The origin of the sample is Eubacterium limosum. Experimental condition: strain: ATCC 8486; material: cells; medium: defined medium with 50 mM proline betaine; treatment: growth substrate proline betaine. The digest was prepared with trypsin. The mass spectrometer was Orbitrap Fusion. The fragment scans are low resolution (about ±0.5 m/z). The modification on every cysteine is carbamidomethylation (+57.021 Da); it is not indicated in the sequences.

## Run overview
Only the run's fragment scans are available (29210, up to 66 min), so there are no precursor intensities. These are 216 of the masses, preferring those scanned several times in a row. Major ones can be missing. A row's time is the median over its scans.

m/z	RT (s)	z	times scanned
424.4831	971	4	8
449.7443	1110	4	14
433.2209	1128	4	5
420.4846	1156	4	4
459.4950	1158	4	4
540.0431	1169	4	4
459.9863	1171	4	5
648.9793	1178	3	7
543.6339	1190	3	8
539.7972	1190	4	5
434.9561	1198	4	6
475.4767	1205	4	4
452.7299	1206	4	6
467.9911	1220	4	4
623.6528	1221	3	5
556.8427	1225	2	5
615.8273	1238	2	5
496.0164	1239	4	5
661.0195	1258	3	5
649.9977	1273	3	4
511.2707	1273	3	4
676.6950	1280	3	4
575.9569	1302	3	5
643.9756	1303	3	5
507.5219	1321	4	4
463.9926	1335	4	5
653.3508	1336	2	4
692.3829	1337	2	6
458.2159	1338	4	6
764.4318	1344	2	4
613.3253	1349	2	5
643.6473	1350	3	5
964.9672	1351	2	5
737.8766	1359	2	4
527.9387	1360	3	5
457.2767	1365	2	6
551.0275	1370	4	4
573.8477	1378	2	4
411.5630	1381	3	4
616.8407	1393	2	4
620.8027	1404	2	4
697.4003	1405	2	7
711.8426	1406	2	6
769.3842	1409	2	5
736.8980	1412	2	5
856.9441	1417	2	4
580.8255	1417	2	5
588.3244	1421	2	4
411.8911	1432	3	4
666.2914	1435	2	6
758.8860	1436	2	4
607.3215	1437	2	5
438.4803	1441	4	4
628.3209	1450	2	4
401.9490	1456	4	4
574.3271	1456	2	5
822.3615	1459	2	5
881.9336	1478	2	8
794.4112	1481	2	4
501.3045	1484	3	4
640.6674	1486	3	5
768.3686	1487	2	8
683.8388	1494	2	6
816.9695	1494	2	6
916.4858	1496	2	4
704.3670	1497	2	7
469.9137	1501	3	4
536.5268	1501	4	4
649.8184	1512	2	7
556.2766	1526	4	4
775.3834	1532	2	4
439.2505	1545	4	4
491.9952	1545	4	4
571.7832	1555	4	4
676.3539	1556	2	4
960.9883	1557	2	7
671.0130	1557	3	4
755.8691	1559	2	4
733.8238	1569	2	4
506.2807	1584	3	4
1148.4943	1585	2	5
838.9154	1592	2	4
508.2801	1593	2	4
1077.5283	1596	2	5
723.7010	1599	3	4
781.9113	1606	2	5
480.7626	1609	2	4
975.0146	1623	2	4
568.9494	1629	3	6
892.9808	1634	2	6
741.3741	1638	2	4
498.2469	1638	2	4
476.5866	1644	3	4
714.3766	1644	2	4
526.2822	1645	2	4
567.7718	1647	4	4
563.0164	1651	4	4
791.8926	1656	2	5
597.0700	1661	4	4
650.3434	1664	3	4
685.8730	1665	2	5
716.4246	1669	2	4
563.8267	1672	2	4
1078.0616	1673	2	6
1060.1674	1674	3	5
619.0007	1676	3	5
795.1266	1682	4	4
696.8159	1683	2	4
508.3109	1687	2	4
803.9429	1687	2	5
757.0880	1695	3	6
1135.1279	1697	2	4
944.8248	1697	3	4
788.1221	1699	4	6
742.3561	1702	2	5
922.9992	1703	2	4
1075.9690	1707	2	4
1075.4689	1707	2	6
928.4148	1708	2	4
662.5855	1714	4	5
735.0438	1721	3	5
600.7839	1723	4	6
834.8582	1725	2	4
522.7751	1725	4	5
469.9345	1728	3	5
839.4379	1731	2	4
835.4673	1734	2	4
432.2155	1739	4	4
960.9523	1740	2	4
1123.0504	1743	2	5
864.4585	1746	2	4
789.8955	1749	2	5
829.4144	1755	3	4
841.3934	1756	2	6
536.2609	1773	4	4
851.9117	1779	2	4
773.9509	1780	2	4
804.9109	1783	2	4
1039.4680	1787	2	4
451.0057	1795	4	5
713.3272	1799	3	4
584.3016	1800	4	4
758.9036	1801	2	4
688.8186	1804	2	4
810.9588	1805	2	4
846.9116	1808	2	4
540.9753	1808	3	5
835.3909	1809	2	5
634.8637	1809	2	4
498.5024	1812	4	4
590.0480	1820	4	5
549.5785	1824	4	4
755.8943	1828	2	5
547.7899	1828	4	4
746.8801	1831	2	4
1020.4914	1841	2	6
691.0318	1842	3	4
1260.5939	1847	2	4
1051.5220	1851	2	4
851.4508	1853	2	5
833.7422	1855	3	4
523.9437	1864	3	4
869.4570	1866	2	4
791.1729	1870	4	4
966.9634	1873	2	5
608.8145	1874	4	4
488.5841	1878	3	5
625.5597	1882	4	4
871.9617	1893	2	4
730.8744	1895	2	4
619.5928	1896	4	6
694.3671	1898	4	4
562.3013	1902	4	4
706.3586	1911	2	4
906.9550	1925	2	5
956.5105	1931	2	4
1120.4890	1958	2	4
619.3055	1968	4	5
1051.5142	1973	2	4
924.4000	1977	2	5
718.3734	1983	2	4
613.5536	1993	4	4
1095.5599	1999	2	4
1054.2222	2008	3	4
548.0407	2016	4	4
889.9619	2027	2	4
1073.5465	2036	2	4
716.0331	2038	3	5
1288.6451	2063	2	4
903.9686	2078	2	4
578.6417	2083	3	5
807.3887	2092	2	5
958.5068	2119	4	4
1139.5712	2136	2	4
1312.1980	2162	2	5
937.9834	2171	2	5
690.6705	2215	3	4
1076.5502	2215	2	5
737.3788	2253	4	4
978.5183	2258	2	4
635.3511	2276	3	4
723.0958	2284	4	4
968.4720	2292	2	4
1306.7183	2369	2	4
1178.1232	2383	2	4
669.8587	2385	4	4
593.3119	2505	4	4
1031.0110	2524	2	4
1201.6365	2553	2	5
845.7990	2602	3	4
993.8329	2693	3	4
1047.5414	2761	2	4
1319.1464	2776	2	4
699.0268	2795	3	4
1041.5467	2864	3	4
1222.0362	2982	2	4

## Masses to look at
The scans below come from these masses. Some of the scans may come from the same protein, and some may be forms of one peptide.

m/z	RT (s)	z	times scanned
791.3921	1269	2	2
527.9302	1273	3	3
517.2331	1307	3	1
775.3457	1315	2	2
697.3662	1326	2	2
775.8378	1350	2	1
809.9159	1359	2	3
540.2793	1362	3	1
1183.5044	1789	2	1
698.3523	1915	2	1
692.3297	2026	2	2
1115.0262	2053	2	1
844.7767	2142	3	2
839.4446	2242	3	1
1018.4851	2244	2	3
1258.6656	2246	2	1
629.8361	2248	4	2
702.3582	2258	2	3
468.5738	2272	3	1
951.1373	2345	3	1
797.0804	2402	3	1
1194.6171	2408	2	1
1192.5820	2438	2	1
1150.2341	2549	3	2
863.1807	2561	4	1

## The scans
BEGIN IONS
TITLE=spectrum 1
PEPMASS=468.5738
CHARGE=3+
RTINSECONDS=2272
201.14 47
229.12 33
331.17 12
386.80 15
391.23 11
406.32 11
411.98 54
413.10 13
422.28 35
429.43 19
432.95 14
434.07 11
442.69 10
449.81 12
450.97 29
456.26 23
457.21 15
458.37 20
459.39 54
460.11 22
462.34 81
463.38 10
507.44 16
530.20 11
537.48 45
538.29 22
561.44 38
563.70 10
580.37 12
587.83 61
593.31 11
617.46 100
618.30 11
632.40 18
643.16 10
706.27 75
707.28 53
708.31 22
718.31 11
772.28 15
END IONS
Annotated peaks:
391.23,y3 +LMK
462.34,y4 +A
561.44,y5 +V
632.40,y6 +A
580.37,y11²⁺
386.80,b7²⁺
422.28,b8²⁺ +A
507.44,b10²⁺ +VA
463.38,y4+i
Proposed peptide: DEALVDEAVALMK (90%)
Protein: HAD-IA family hydrolase (PTZ04_14890, A0ABT5URG0)

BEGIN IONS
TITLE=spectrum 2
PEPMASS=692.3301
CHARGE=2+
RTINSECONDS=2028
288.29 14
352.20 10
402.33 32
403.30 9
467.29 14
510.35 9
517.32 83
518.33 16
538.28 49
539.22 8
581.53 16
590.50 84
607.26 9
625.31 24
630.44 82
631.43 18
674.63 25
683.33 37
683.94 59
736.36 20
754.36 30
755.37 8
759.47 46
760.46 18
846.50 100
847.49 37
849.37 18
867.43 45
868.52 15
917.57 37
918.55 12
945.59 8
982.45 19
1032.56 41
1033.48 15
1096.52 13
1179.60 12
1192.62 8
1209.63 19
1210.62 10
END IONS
Annotated peaks:
288.29,y2 +LR
402.33,y3 +N
517.32,y4 +D
630.44,y5 +L
759.47,y6 +E
846.50,y7 +S
917.57,y8 +A
1032.56,y9 +D
1179.60,y10 +F
590.50,y10²⁺
352.20,b3 +GFF
467.29,b4 +D
538.28,b5 +A
625.31,b6 +S
754.36,b7 +E
867.43,b8 +L
982.45,b9 +D
1096.52,b10 +N
1209.63,b11 +L
581.53,y10-H2O²⁺
607.26,b6-H2O
736.36,b7-H2O
849.37,b8-H2O
1192.62,b11-NH3
510.35,a5
683.33,precursor-H2O²⁺
403.30,y3+i
518.33,y4+i
539.22,b5+i
631.43,y5+i
755.37,b7+i
760.46,y6+i
847.49,y7+i
868.52,b8+i
918.55,y8+i
1033.48,y9+i
1210.62,b11+i
Proposed peptide: GFFDASELDNLR (99%)
Protein: Transketolase (B2M23_06030, A0AAC9W1Y0)

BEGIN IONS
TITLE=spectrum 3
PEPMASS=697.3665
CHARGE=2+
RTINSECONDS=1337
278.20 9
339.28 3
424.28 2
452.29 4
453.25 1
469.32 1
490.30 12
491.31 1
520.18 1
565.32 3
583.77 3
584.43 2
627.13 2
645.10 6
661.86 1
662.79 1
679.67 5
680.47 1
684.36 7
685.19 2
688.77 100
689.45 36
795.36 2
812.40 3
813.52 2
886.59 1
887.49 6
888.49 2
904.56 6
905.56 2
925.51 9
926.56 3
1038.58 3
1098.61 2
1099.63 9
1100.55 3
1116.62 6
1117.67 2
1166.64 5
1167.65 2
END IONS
Annotated peaks:
278.20,y2 +MK
490.30,y4 +PD
684.36,y6 +GH
812.40,y7 +Q
925.51,y8 +L
1038.58,y9 +I
1166.64,y11 +GA
583.77,y11²⁺
469.32,b5
904.56,b9
1116.62,b11 +PD
339.28,b4-NH3
452.29,b5-NH3
565.32,b6-NH3
887.49,b9-NH3
1098.61,b11-H2O
1099.63,b11-NH3
688.77,precursor-H2O²⁺
453.25,b5-NH3+i
491.31,y4+i
685.19,y6+i
813.52,y7+i
888.49,b9-NH3+i
905.56,b9+i
926.56,y8+i
1100.55,b11-NH3+i
1117.67,b11+i
1167.65,y11+i
Proposed peptide: QVGAILQGHPDMK (99%)
Protein: Transketolase (B2M23_06030, A0AAC9W1Y0)

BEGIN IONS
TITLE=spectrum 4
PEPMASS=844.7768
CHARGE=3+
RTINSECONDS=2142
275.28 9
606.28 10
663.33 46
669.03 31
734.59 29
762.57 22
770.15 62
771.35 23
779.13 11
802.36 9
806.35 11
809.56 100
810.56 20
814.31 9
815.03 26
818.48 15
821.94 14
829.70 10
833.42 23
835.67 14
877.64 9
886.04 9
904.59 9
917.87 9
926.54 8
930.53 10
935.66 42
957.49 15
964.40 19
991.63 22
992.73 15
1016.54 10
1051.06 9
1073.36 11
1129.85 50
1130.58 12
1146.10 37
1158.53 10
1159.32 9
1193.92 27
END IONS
Annotated peaks:
275.28,y3 +GAK
606.28,y6 +M(+15.99)AL
663.33,y7 +G
833.42,y9 +AV
904.59,y10 +A
991.63,y11 +S
802.36,y18²⁺
1146.10,y25²⁺
815.03,b17²⁺
886.04,b19²⁺ +AA
935.66,b20²⁺ +V
964.40,b21²⁺ +G
1129.85,b24²⁺ +M(+15.99)AL
926.54,b20-H2O²⁺
762.57,y8 or b16-H2O²⁺
1073.36,b23²⁺ or b11
1158.53,b25²⁺ or a12
1193.92,b26²⁺ or y26-H2O²⁺
992.73,y11+i
Proposed peptide: KIPGVDMSTGSLGQGISAAVGM(+15.99)ALGAK (90%)
Protein: Transketolase (B2M23_06030, A0AAC9W1Y0)

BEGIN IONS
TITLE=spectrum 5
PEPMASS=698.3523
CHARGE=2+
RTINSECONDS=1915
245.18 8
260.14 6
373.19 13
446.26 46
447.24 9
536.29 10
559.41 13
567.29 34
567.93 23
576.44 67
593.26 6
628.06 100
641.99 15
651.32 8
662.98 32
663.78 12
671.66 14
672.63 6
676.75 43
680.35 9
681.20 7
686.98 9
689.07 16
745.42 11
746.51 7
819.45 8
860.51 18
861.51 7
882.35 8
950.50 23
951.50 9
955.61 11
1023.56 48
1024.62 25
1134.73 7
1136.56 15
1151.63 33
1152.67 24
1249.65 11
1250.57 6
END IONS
Annotated peaks:
260.14,y2 +IK
446.26,y3 +W
559.41,y4 +I
745.42,y6 +DA
860.51,y7 +D
1023.56,y8 +Y
1151.63,y9 +Q
576.44,y9²⁺
641.99,y10²⁺ +M
245.18,b2 +LM
373.19,b3 +Q
536.29,b4 +Y
651.32,b5 +D
950.50,b8 +DAI
1136.56,b9 +W
1249.65,b10 +I
1134.73,y9-NH3
567.29,y9-H2O²⁺
819.45,b7-H2O
447.24,y3+i
861.51,y7+i
951.50,b8+i
1024.62,y8+i
1152.67,y9+i
1250.57,b10+i
Proposed peptide: LMQYDDAIWIK (99%)
Protein: HAD-IA family hydrolase (PTZ04_14890, A0ABT5URG0)

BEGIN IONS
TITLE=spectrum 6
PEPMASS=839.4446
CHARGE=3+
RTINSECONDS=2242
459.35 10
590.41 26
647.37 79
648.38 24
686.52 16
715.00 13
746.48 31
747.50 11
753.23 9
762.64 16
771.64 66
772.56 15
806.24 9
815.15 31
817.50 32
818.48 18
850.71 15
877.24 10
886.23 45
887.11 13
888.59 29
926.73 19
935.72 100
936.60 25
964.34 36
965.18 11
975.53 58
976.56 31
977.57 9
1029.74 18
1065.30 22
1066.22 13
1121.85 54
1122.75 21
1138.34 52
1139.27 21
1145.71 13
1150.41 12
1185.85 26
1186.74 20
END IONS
Against scan 4, this peptide measures about 16.00 Da lighter. Shared peaks include that scan's b17²⁺, b19²⁺, b20²⁺ and b21²⁺. Shifted by that mass, divided by the ion's charge: scan 4's b24²⁺ to 1121.85, y6 to 590.41, y7 to 647.37, y9 to 817.50, y10 to 888.59.
Annotated peaks:
459.35,y5
590.41,y6 +M
647.37,y7 +G
746.48,y8 +V
817.50,y9 +A
888.59,y10 +A
975.53,y11 +S
1145.71,y13 +GI
1138.34,y25²⁺
686.52,b14²⁺
715.00,b15²⁺ +G
771.64,b16²⁺ +I
815.15,b17²⁺ +S
850.71,b18²⁺ +A
886.23,b19²⁺ +A
935.72,b20²⁺ +V
964.34,b21²⁺ +G
1029.74,b22²⁺ +M
1065.30,b23²⁺ +A
1121.85,b24²⁺ +L
1150.41,b25²⁺ +G
762.64,b16-H2O²⁺
877.24,b19-H2O²⁺
926.73,b20-H2O²⁺
1185.85,b26²⁺ or y26-H2O²⁺
648.38,y7+i
747.50,y8+i
818.48,y9+i
976.56,y11+i
Proposed peptide: KIPGVDMSTGSLGQGISAAVGMALGAK (99%)
Protein: Transketolase (B2M23_06030, A0AAC9W1Y0)

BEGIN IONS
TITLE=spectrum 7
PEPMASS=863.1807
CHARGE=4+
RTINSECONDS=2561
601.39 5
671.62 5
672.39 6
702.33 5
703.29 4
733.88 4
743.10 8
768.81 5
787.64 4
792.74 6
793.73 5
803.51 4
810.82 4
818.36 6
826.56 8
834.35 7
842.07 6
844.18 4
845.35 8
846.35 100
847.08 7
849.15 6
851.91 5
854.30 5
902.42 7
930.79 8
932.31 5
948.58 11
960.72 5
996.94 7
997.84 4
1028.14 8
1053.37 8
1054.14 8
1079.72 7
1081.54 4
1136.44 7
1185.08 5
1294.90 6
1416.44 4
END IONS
Annotated peaks:
601.39,y5
948.58,y8 +SPY
818.36,y15²⁺
1053.37,y19²⁺
1185.08,b22²⁺
Proposed peptide: LDNLIAFVDNNNLQIDGAITDVMSPYPIDEK via the M+2 peak (90%)
Protein: Transketolase (B2M23_06030, A0AAC9W1Y0)

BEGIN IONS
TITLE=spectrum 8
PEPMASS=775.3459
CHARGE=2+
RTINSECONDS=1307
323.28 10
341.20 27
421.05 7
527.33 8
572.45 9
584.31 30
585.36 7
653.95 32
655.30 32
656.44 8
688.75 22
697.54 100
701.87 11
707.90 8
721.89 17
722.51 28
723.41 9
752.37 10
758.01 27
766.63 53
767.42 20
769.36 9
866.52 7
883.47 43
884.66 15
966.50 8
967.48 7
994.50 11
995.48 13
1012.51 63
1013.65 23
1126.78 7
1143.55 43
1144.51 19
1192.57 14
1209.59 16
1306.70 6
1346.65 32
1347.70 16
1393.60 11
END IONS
Annotated peaks:
341.20,y3 +HGK
527.33,y4 +W
584.31,y5 +G
655.30,y6 +A
769.36,y7 +N
883.47,y8 +N
1012.51,y9 +E
1143.55,y10 +M
572.45,y10²⁺
1306.70,y11 +Y
653.95,y11²⁺
1393.60,y12 +S
697.54,y12²⁺
966.50,b9
1209.59,b11 +GW
1346.65,b12 +H
323.28,y3-H2O
752.37,y7-NH3
866.52,y8-NH3
994.50,y9-H2O
1192.57,b11-NH3
995.48,y9-NH3 or a10
766.63,precursor-H2O²⁺
585.36,y5+i
656.44,y6+i
884.66,y8+i
1013.65,y9+i
1144.51,y10+i
1347.70,b12+i
Proposed peptide: GVSYMENNAGWHGK (99%)
Protein: Transketolase (B2M23_06030, A0AAC9W1Y0)

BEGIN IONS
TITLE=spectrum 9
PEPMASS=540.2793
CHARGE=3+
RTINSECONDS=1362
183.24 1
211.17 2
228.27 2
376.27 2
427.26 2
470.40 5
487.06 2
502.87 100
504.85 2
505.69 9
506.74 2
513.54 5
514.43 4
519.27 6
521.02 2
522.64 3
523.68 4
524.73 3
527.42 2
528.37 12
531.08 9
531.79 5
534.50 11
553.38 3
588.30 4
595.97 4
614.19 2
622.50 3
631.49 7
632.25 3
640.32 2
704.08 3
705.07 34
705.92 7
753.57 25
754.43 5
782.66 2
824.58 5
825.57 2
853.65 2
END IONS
Annotated peaks:
376.27,y4
588.30,y6 +PD
595.97,y11²⁺
631.49,y12²⁺ +A
705.07,y13²⁺ +F
753.57,y14²⁺ +P
502.87,y14³⁺
211.17,b2 +IP
528.37,b5 +FAV
534.50,precursor-H2O³⁺
Proposed peptide: IPFAVCTNKPDSAAK (99%)
Protein: HAD-IA family hydrolase (PTZ04_14890, A0ABT5URG0)

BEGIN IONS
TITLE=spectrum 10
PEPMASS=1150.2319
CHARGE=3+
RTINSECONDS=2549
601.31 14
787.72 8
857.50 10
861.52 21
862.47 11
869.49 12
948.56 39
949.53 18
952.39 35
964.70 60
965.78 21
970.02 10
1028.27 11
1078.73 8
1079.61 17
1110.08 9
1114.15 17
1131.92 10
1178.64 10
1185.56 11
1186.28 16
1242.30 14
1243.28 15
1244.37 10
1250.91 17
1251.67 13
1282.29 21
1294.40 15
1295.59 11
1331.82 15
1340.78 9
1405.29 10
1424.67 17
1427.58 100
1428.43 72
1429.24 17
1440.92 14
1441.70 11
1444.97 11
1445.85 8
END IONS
Annotated peaks:
601.31,y5
861.52,y7 +PY
948.56,y8 +S
1079.61,y9 +M
1178.64,y10 +V
1110.08,y20²⁺
1282.29,y23²⁺ +DNN(+0.98)
1331.82,y24²⁺ +V
1405.29,y25²⁺ +F
1440.92,y26²⁺ +A
787.72,b7
1028.27,b19²⁺
1078.73,b20²⁺ +T
1185.56,b22²⁺ +DV
1424.67,b26²⁺
869.49,b8-NH3
1242.30,b23-H2O²⁺
862.47,y7+i
949.53,y8+i
Proposed peptide: LDNLIAFVDNN(+0.98)NLQIDGAITDVMSPYPIDEK (35%); else LDNLIAFVDN(+0.98)NNLQIDGAITDVMSPYPIDEK (30%); else LDNLIAFVDNNN(+0.98)LQIDGAITDVMSPYPIDEK (15%); else LDNLIAFVDNNNLQ(+0.98)IDGAITDVMSPYPIDEK (5%)
Protein: Transketolase (B2M23_06030, A0AAC9W1Y0)

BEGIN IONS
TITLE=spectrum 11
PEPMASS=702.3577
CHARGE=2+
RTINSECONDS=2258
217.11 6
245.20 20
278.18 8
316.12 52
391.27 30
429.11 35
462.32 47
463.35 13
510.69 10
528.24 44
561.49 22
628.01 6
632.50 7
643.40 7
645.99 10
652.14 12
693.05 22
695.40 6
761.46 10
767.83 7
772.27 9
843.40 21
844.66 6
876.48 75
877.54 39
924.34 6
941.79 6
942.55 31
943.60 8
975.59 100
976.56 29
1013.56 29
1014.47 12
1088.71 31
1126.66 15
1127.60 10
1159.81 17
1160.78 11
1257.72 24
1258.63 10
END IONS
Same neutral mass as scan 1, at another charge and at about the same time. Recurring here: that scan's y3, y4, y5 and y6.
Annotated peaks:
278.18,y2 +MK
391.27,y3 +L
462.32,y4 +A
561.49,y5 +V
632.50,y6 +A
761.46,y7 +E
876.48,y8 +D
975.59,y9 +V
1088.71,y10 +L
1159.81,y11 +A
245.20,b2 +DE
316.12,b3 +A
429.11,b4 +L
528.24,b5 +V
643.40,b6 +D
772.27,b7 +E
843.40,b8 +A
942.55,b9 +V
1013.56,b10 +A
1126.66,b11 +L
1257.72,b12 +M
217.11,a2
463.35,y4+i
877.54,y8+i
943.60,b9+i
976.56,y9+i
1014.47,b10+i
1127.60,b11+i
1160.78,y11+i
1258.63,b12+i
Proposed peptide: DEALVDEAVALMK (99%)
Protein: HAD-IA family hydrolase (PTZ04_14890, A0ABT5URG0)

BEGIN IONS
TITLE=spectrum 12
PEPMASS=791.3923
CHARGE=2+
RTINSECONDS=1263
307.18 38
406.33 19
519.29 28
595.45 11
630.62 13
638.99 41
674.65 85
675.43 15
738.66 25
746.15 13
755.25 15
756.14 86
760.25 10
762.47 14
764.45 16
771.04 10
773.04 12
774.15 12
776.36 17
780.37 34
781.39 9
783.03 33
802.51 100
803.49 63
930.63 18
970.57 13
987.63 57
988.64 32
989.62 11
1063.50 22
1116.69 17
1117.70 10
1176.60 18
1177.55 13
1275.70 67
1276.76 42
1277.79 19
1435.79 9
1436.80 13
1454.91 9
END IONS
Annotated peaks:
307.18,y2 +CK
406.33,y3 +V
519.29,y4 +L
802.51,y7 +PSV
930.63,y8 +K
987.63,y9 +G
1116.69,y10 +E
638.99,y11²⁺ +C
674.65,y12²⁺ +A
756.14,y13²⁺ +Y
595.45,b5
780.37,b7 +GK
1063.50,b10 +PSV
1176.60,b11 +L
1275.70,b12 +V
1435.79,b13 +C
970.57,y9-NH3
762.47,b7-H2O
781.39,b7+i
803.49,y7+i
988.64,y9+i
1117.70,y10+i
1177.55,b11+i
Proposed peptide: AYACEGKPSVLVCK (99%)
Protein: Transketolase (B2M23_06030, A0AAC9W1Y0)

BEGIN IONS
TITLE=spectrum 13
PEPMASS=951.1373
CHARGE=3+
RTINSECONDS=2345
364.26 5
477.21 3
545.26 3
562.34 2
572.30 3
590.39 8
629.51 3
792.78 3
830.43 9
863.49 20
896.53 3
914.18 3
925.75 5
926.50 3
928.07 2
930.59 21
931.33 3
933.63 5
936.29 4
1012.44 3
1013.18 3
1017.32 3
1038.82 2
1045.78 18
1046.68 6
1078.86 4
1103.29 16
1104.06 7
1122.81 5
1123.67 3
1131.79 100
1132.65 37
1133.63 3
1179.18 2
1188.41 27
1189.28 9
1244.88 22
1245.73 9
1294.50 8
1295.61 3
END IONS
Annotated peaks:
1017.32,y18²⁺
1045.78,y19²⁺ +G
1103.29,y20²⁺ +D
1131.79,y21²⁺ +G
1188.41,y22²⁺ +L
1244.88,y23²⁺ +L
830.43,y23³⁺
1294.50,y24²⁺ +V
863.49,y24³⁺
364.26,b3 +TYV
477.21,b4 +L
590.39,b5 +L
1179.18,y22-H2O²⁺
930.59,b9-H2O
Proposed peptide: TYVLLGDGELQEGLVWEAAMSAAHYK (90%)
Protein: Transketolase (B2M23_06030, A0AAC9W1Y0)

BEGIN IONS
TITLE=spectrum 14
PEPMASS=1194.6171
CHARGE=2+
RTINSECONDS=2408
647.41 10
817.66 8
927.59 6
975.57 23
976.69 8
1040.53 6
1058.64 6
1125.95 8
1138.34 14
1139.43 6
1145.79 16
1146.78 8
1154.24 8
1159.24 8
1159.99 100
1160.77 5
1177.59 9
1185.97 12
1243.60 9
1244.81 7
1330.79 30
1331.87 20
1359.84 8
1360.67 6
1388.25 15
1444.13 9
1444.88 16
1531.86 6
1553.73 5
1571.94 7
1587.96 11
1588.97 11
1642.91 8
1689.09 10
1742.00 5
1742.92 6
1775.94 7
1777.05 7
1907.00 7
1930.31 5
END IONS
Relative to scan 6, the neutral mass is about 128.09 Da lighter. Recurring here: scan 6's y7, y9, y11, y13 and y25²⁺.
Annotated peaks:
647.41,y7
817.66,y9 +AV
975.57,y11 +SA
1145.79,y13 +GI
1330.79,y15 +GQ
1444.13,y16 +L
1587.96,y18 +GS
1689.09,y19 +T
1775.94,y20 +S
1907.00,y21 +M
1138.34,y25²⁺
1058.64,b11
1243.60,b13 +GQ
1571.94,b17
1642.91,b18 +A
1742.00,b19 +V
927.59,b10-H2O
1040.53,b11-H2O
1553.73,b17-H2O
1185.97,precursor-H2O²⁺
976.69,y11+i
1146.78,y13+i
1331.87,y15+i
1588.97,y18+i
1742.92,b19+i
1777.05,y20+i
Proposed peptide: IPGVDMSTGSLGQGISAAVGMALGAK (99%)
Protein: Transketolase (B2M23_06030, A0AAC9W1Y0)

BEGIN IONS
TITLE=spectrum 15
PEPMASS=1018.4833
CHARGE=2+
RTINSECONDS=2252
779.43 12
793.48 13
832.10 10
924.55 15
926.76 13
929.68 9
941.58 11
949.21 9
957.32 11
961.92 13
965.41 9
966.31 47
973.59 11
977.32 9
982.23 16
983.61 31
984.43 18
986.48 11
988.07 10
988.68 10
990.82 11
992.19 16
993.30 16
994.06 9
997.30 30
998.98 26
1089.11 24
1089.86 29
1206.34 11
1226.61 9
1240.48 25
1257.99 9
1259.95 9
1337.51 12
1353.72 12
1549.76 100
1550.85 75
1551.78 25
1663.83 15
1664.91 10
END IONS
Annotated peaks:
793.48,y7
1240.48,y10 +CTW
1353.72,y11 +L
1549.76,y13 +PV
832.10,y14²⁺ +L
1663.83,b15
779.43,b8-NH3
1226.61,b11-NH3
1550.85,y13+i
1664.91,b15+i
Proposed peptide: NAGMLPVLCTWGFTDPEK (90%)
Protein: HAD-IA family hydrolase (PTZ04_14890, A0ABT5URG0)

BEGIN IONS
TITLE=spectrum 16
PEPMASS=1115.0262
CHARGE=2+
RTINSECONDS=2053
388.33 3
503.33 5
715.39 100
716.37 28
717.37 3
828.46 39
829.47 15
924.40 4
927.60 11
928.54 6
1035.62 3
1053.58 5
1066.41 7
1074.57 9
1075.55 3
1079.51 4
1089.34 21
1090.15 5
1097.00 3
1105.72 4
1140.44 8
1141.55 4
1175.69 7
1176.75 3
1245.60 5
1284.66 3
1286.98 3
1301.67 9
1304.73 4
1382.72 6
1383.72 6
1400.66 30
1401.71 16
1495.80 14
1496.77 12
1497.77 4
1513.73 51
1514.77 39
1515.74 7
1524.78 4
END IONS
Annotated peaks: nothing assigned
Proposed peptide: no reliable match

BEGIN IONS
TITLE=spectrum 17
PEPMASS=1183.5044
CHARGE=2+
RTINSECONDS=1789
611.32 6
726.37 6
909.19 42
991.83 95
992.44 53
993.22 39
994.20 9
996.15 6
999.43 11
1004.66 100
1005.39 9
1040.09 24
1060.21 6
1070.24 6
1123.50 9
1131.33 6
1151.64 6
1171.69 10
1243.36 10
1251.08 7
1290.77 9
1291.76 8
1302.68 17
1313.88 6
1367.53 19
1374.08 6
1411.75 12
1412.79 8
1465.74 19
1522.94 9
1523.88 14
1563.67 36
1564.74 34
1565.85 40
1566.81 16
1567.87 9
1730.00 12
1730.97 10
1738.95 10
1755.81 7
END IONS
Annotated peaks:
611.32,y5
726.37,y6 +D
999.43,y9 +SSV
1171.69,y11 +GD
1302.68,y12 +M
1465.74,y13 +Y
1738.95,y15 +CI
1004.66,y18²⁺ +PGD
1040.09,y19²⁺ +A
1367.53,b13
1755.81,b17
1523.88,b15-H2O
Proposed peptide: MGVAPGDCIYMGDSSVDYETAK (90%)
Protein: HAD-IA family hydrolase (PTZ04_14890, A0ABT5URG0)

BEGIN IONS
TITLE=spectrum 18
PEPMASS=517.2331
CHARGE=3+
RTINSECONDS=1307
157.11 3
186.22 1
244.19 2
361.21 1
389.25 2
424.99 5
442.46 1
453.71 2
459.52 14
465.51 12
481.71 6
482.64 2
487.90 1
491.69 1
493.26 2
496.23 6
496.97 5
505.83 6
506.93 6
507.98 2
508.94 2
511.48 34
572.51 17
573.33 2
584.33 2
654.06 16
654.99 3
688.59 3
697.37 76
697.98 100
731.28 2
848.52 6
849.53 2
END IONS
Same neutral mass as scan 8, at another charge and at about the same time. Recurring here: scan 8's y10²⁺, y11²⁺ and y12²⁺.
Annotated peaks:
572.51,y10²⁺
654.06,y11²⁺ +Y
697.37,y12²⁺ +S
465.51,y12³⁺
157.11,b2 +GV
459.52,y12-H2O³⁺
511.48,precursor-H2O³⁺
Proposed peptide: GVSYMENNAGWHGK (99%)
Protein: Transketolase (B2M23_06030, A0AAC9W1Y0)

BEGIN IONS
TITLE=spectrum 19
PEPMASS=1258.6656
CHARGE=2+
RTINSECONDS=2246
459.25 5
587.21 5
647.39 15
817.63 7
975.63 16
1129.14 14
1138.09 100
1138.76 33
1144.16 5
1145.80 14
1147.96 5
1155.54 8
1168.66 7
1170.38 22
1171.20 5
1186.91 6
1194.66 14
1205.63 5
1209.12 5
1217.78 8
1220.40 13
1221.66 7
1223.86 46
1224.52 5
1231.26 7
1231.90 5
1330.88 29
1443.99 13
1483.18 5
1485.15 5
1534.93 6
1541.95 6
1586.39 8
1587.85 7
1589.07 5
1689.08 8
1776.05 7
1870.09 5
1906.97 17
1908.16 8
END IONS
The same neutral mass as scan 6, at another charge and at about the same time. Shared peaks include that scan's y7, y9, y11, y13 and y25²⁺.
Annotated peaks:
647.39,y7
817.63,y9 +AV
975.63,y11 +SA
1145.80,y13 +GI
1330.88,y15 +GQ
1443.99,y16 +L
1587.85,y18 +GS
1689.08,y19 +T
1776.05,y20 +S
1906.97,y21 +M
1138.09,y25²⁺
1194.66,y26²⁺ +I
1186.91,b12
1541.95,b16
1870.09,b20
1129.14,y25-H2O²⁺
1168.66,b12-H2O
1908.16,y21+i
Proposed peptide: KIPGVDMSTGSLGQGISAAVGMALGAK (99%)
Protein: Transketolase (B2M23_06030, A0AAC9W1Y0)

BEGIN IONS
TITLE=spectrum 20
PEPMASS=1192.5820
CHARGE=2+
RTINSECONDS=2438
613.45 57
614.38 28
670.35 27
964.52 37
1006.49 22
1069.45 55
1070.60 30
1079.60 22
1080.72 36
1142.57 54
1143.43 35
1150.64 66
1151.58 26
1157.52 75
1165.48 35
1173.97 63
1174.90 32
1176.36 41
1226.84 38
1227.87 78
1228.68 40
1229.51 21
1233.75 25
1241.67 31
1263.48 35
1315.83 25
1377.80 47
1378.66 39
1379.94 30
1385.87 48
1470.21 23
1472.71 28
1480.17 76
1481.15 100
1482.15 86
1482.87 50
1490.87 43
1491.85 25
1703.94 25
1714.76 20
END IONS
Annotated peaks:
964.52,y8
1079.60,y9 +D
1150.64,y10 +A
1377.80,y12 +NI
1490.87,y13 +I
1703.94,y15 +NV
1006.49,b9
1233.75,b11 +NI
1151.58,y10+i
1378.66,y12+i
1491.85,y13+i
Proposed peptide: FAAFGWNVINIADGNDFDQLR via the M+1 peak (90%)
Protein: Transketolase (B2M23_06030, A0AAC9W1Y0)

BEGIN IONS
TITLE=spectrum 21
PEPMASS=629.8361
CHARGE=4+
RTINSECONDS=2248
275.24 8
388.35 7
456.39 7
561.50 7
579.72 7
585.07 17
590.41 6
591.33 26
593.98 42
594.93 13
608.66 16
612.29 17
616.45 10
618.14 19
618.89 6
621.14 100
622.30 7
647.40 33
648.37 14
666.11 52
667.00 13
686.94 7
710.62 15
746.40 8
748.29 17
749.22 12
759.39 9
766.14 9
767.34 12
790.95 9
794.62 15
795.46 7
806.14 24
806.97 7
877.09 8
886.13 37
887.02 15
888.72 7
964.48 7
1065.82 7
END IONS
The same neutral mass as scan 6, in a different charge state and at about the same time. Recurring here: scan 6's b19²⁺, y6, y7 and y8.
Annotated peaks:
275.24,y3 +GAK
388.35,y4 +L
590.41,y6 +MA
647.40,y7 +G
746.40,y8 +V
666.11,y15²⁺
766.14,y17²⁺ +SL
794.62,y18²⁺ +G
593.98,b12²⁺
886.13,b19²⁺
806.14,b17-H2O²⁺
877.09,b19-H2O²⁺
648.37,y7+i
Proposed peptide: KIPGVDMSTGSLGQGISAAVGMALGAK (90%)
Protein: Transketolase (B2M23_06030, A0AAC9W1Y0)

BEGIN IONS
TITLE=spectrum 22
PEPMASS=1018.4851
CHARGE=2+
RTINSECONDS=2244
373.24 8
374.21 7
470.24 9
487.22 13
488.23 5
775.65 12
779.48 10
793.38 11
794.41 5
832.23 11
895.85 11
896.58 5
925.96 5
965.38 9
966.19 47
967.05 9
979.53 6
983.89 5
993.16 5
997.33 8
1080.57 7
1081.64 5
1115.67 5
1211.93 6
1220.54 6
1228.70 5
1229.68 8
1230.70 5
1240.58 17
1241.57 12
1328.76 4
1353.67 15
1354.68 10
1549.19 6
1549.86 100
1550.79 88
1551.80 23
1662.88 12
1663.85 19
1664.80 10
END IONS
The same precursor as scan 15 and at about the same time. Recurring here: that scan's b15, y7, y10, y11, y13 and y14²⁺.
Annotated peaks:
373.24,y3 +PEK
793.38,y7
979.53,y8 +W
1080.57,y9 +T
1240.58,y10 +C
1353.67,y11 +L
1549.86,y13 +PV
775.65,y13²⁺
1662.88,y14 +L
832.23,y14²⁺
925.96,y16²⁺ +GM
374.21,b4
487.22,b5 +L
1663.85,b15
779.48,b8-NH3
470.24,b5-NH3 or y4-H2O
794.41,y7+i
1081.64,y9+i
1241.57,y10+i
1354.68,y11+i
1550.79,y13+i
1664.80,b15+i
Proposed peptide: NAGMLPVLCTWGFTDPEK (99%)
Protein: HAD-IA family hydrolase (PTZ04_14890, A0ABT5URG0)

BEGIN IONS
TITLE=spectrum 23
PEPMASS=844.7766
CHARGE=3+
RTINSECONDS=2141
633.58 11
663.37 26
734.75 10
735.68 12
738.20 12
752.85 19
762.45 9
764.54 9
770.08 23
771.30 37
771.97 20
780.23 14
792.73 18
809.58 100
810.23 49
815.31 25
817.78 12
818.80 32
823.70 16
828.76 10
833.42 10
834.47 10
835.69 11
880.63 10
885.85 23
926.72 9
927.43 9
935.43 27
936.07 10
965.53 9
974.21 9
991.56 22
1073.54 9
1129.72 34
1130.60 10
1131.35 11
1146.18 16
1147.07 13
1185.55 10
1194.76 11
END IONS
Same precursor as scan 4 and at about the same time. Shared peaks include that scan's b20²⁺, b24²⁺, y7, y9, y11 and y25²⁺.
Annotated peaks:
663.37,y7
762.45,y8 +V
833.42,y9 +A
991.56,y11 +SA
1146.18,y25²⁺
1073.54,b11
771.30,b16²⁺
935.43,b20²⁺
1129.72,b24²⁺
815.31,b17²⁺ or y9-H2O
Proposed peptide: KIPGVDMSTGSLGQGISAAVGM(+15.99)ALGAK (90%)
Protein: Transketolase (B2M23_06030, A0AAC9W1Y0)

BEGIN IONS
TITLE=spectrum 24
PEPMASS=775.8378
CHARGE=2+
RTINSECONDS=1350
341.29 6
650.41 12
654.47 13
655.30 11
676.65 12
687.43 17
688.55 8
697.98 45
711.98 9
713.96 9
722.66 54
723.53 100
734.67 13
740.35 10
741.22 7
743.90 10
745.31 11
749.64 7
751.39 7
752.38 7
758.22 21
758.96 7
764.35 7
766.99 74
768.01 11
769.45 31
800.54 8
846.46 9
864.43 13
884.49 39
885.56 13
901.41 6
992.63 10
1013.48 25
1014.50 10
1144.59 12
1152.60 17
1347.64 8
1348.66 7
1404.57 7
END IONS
Relative to scan 8, the neutral mass is about 0.98 Da heavier. The peaks in common include that scan's y3, y7 and y12²⁺.
Annotated peaks:
341.29,y3 +HGK
769.45,y7
884.49,y8 +N(+0.98)
1013.48,y9 +E
1144.59,y10 +M
654.47,y11²⁺ +Y
697.98,y12²⁺ +S
1347.64,b12
1404.57,b13 +G
751.39,y7-H2O
764.35,b7-H2O
766.99,precursor-H2O²⁺
885.56,y8+i
1014.50,y9+i
1348.66,b12+i
Proposed peptide: GVSYMEN(+0.98)NAGWHGK (98%)
Protein: Transketolase (B2M23_06030, A0AAC9W1Y0)

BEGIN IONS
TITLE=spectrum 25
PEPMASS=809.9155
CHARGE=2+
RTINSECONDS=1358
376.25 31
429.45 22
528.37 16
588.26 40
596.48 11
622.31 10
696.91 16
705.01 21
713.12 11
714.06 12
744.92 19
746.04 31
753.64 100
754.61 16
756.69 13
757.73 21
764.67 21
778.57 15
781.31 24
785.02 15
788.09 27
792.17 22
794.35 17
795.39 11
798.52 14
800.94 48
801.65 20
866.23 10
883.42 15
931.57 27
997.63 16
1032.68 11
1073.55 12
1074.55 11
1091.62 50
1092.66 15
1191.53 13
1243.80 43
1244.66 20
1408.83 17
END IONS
The same neutral mass as scan 9, at another charge and at about the same time. The peaks in common include that scan's b5, y4, y6, y13²⁺ and y14²⁺.
Annotated peaks:
376.25,y4
588.26,y6 +PD
931.57,y9 +TNK
1091.62,y10 +C
1408.83,y13 +FAV
705.01,y13²⁺
753.64,y14²⁺ +P
429.45,b4
528.37,b5 +V
1243.80,b11
1073.55,y10-H2O
800.94,precursor-H2O²⁺
1074.55,y10-H2O+i
1092.66,y10+i
1244.66,b11+i
Proposed peptide: IPFAVCTNKPDSAAK (99%)
Protein: HAD-IA family hydrolase (PTZ04_14890, A0ABT5URG0)

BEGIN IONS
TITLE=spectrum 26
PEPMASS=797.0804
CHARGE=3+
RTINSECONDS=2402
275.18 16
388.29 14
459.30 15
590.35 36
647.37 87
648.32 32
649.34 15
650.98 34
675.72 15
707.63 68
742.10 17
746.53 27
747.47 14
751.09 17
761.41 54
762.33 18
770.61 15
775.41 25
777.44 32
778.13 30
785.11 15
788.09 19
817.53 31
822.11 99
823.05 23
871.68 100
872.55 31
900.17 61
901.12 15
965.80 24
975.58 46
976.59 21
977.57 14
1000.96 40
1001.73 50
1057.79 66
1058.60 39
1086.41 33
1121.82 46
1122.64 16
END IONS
Annotated peaks:
275.18,y3 +GAK
388.29,y4 +L
459.30,y5 +A
590.35,y6 +M
647.37,y7 +G
746.53,y8 +V
817.53,y9 +A
975.58,y11 +SA
650.98,b14²⁺
707.63,b15²⁺ +I
751.09,b16²⁺ +S
822.11,b18²⁺ +AA
871.68,b19²⁺ +V
900.17,b20²⁺ +G
965.80,b21²⁺ +M
1000.96,b22²⁺ +A
1057.79,b23²⁺ +L
1086.41,b24²⁺ +G
1121.82,b25²⁺ +A
742.10,b16-H2O²⁺
777.44,b17-H2O²⁺
648.32,y7+i
747.47,y8+i
976.59,y11+i
Proposed peptide: IPGVDMSTGSLGQGISAAVGMALGAK via the M+1 peak (90%)
Protein: Transketolase (B2M23_06030, A0AAC9W1Y0)

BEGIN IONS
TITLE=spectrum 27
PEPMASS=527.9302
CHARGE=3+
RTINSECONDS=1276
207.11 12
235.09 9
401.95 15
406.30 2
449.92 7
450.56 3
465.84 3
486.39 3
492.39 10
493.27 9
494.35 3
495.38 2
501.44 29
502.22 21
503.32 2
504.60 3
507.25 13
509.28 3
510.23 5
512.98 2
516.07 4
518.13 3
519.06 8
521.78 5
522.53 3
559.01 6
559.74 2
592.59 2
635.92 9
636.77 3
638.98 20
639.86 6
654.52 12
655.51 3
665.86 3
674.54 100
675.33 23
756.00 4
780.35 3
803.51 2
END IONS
The same neutral mass as scan 12, in a different charge state and at about the same time. Shared peaks include scan 12's b7, y3, y11²⁺, y12²⁺ and y13²⁺.
Annotated peaks:
406.30,y3 +VCK
401.95,y7²⁺
465.84,y8²⁺ +K
559.01,y10²⁺ +EG
638.98,y11²⁺ +C
674.54,y12²⁺ +A
756.00,y13²⁺ +Y
235.09,b2 +AY
780.35,b7
207.11,a2
Proposed peptide: AYACEGKPSVLVCK (99%)
Protein: Transketolase (B2M23_06030, A0AAC9W1Y0)

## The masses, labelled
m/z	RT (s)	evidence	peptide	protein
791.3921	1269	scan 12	AYACEGKPSVLVCK	Transketolase (A0AAC9W1Y0)
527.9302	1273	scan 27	AYACEGKPSVLVCK	Transketolase (A0AAC9W1Y0)
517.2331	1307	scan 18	GVSYMENNAGWHGK	Transketolase (A0AAC9W1Y0)
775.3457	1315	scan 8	GVSYMENNAGWHGK	Transketolase (A0AAC9W1Y0)
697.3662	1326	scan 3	QVGAILQGHPDMK	Transketolase (A0AAC9W1Y0)
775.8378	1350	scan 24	GVSYMEN(+0.98)NAGWHGK	Transketolase (A0AAC9W1Y0)
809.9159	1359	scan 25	IPFAVCTNKPDSAAK	HAD-IA family hydrolase (A0ABT5URG0)
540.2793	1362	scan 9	IPFAVCTNKPDSAAK	HAD-IA family hydrolase (A0ABT5URG0)
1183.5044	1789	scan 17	MGVAPGDCIYMGDSSVDYETAK	HAD-IA family hydrolase (A0ABT5URG0)
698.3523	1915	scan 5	LMQYDDAIWIK	HAD-IA family hydrolase (A0ABT5URG0)
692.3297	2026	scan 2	GFFDASELDNLR	Transketolase (A0AAC9W1Y0)
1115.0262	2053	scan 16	unknown	-
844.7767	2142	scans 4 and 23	KIPGVDMSTGSLGQGISAAVGM(+15.99)ALGAK	Transketolase (A0AAC9W1Y0)
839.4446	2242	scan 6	KIPGVDMSTGSLGQGISAAVGMALGAK	Transketolase (A0AAC9W1Y0)
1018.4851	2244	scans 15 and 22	NAGMLPVLCTWGFTDPEK	HAD-IA family hydrolase (A0ABT5URG0)
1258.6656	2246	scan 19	KIPGVDMSTGSLGQGISAAVGMALGAK	Transketolase (A0AAC9W1Y0)
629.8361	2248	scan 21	KIPGVDMSTGSLGQGISAAVGMALGAK	Transketolase (A0AAC9W1Y0)
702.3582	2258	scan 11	DEALVDEAVALMK	HAD-IA family hydrolase (A0ABT5URG0)
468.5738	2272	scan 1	DEALVDEAVALMK	HAD-IA family hydrolase (A0ABT5URG0)
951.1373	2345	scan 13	TYVLLGDGELQEGLVWEAAMSAAHYK	Transketolase (A0AAC9W1Y0)
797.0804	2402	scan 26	IPGVDMSTGSLGQGISAAVGMALGAK via the M+1 peak	Transketolase (A0AAC9W1Y0)
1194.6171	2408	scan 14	IPGVDMSTGSLGQGISAAVGMALGAK	Transketolase (A0AAC9W1Y0)
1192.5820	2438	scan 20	FAAFGWNVINIADGNDFDQLR via the M+1 peak	Transketolase (A0AAC9W1Y0)
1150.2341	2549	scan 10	LDNLIAFVDNN(+0.98)NLQIDGAITDVMSPYPIDEK (site uncertain)	Transketolase (A0AAC9W1Y0)
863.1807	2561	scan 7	LDNLIAFVDNNNLQIDGAITDVMSPYPIDEK via the M+2 peak	Transketolase (A0AAC9W1Y0)

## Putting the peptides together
- Scans 1, 5, 9, 11, 15, 17, 22 and 25: 5 peptides of HAD-IA family hydrolase (PTZ04_14890, A0ABT5URG0). These scans cover residues 74-86, 115-129 and 167-217 of its 248 residues.
- Scans 2, 3, 4, 6, 7, 8, 10, 12, 13, 14, 18, 19, 20, 21, 23, 24, 26 and 27: 9 peptides of Transketolase (B2M23_06030, A0AAC9W1Y0). These scans cover residues 79-130, 138-215, 221-234 and 240-253 of its 269 residues.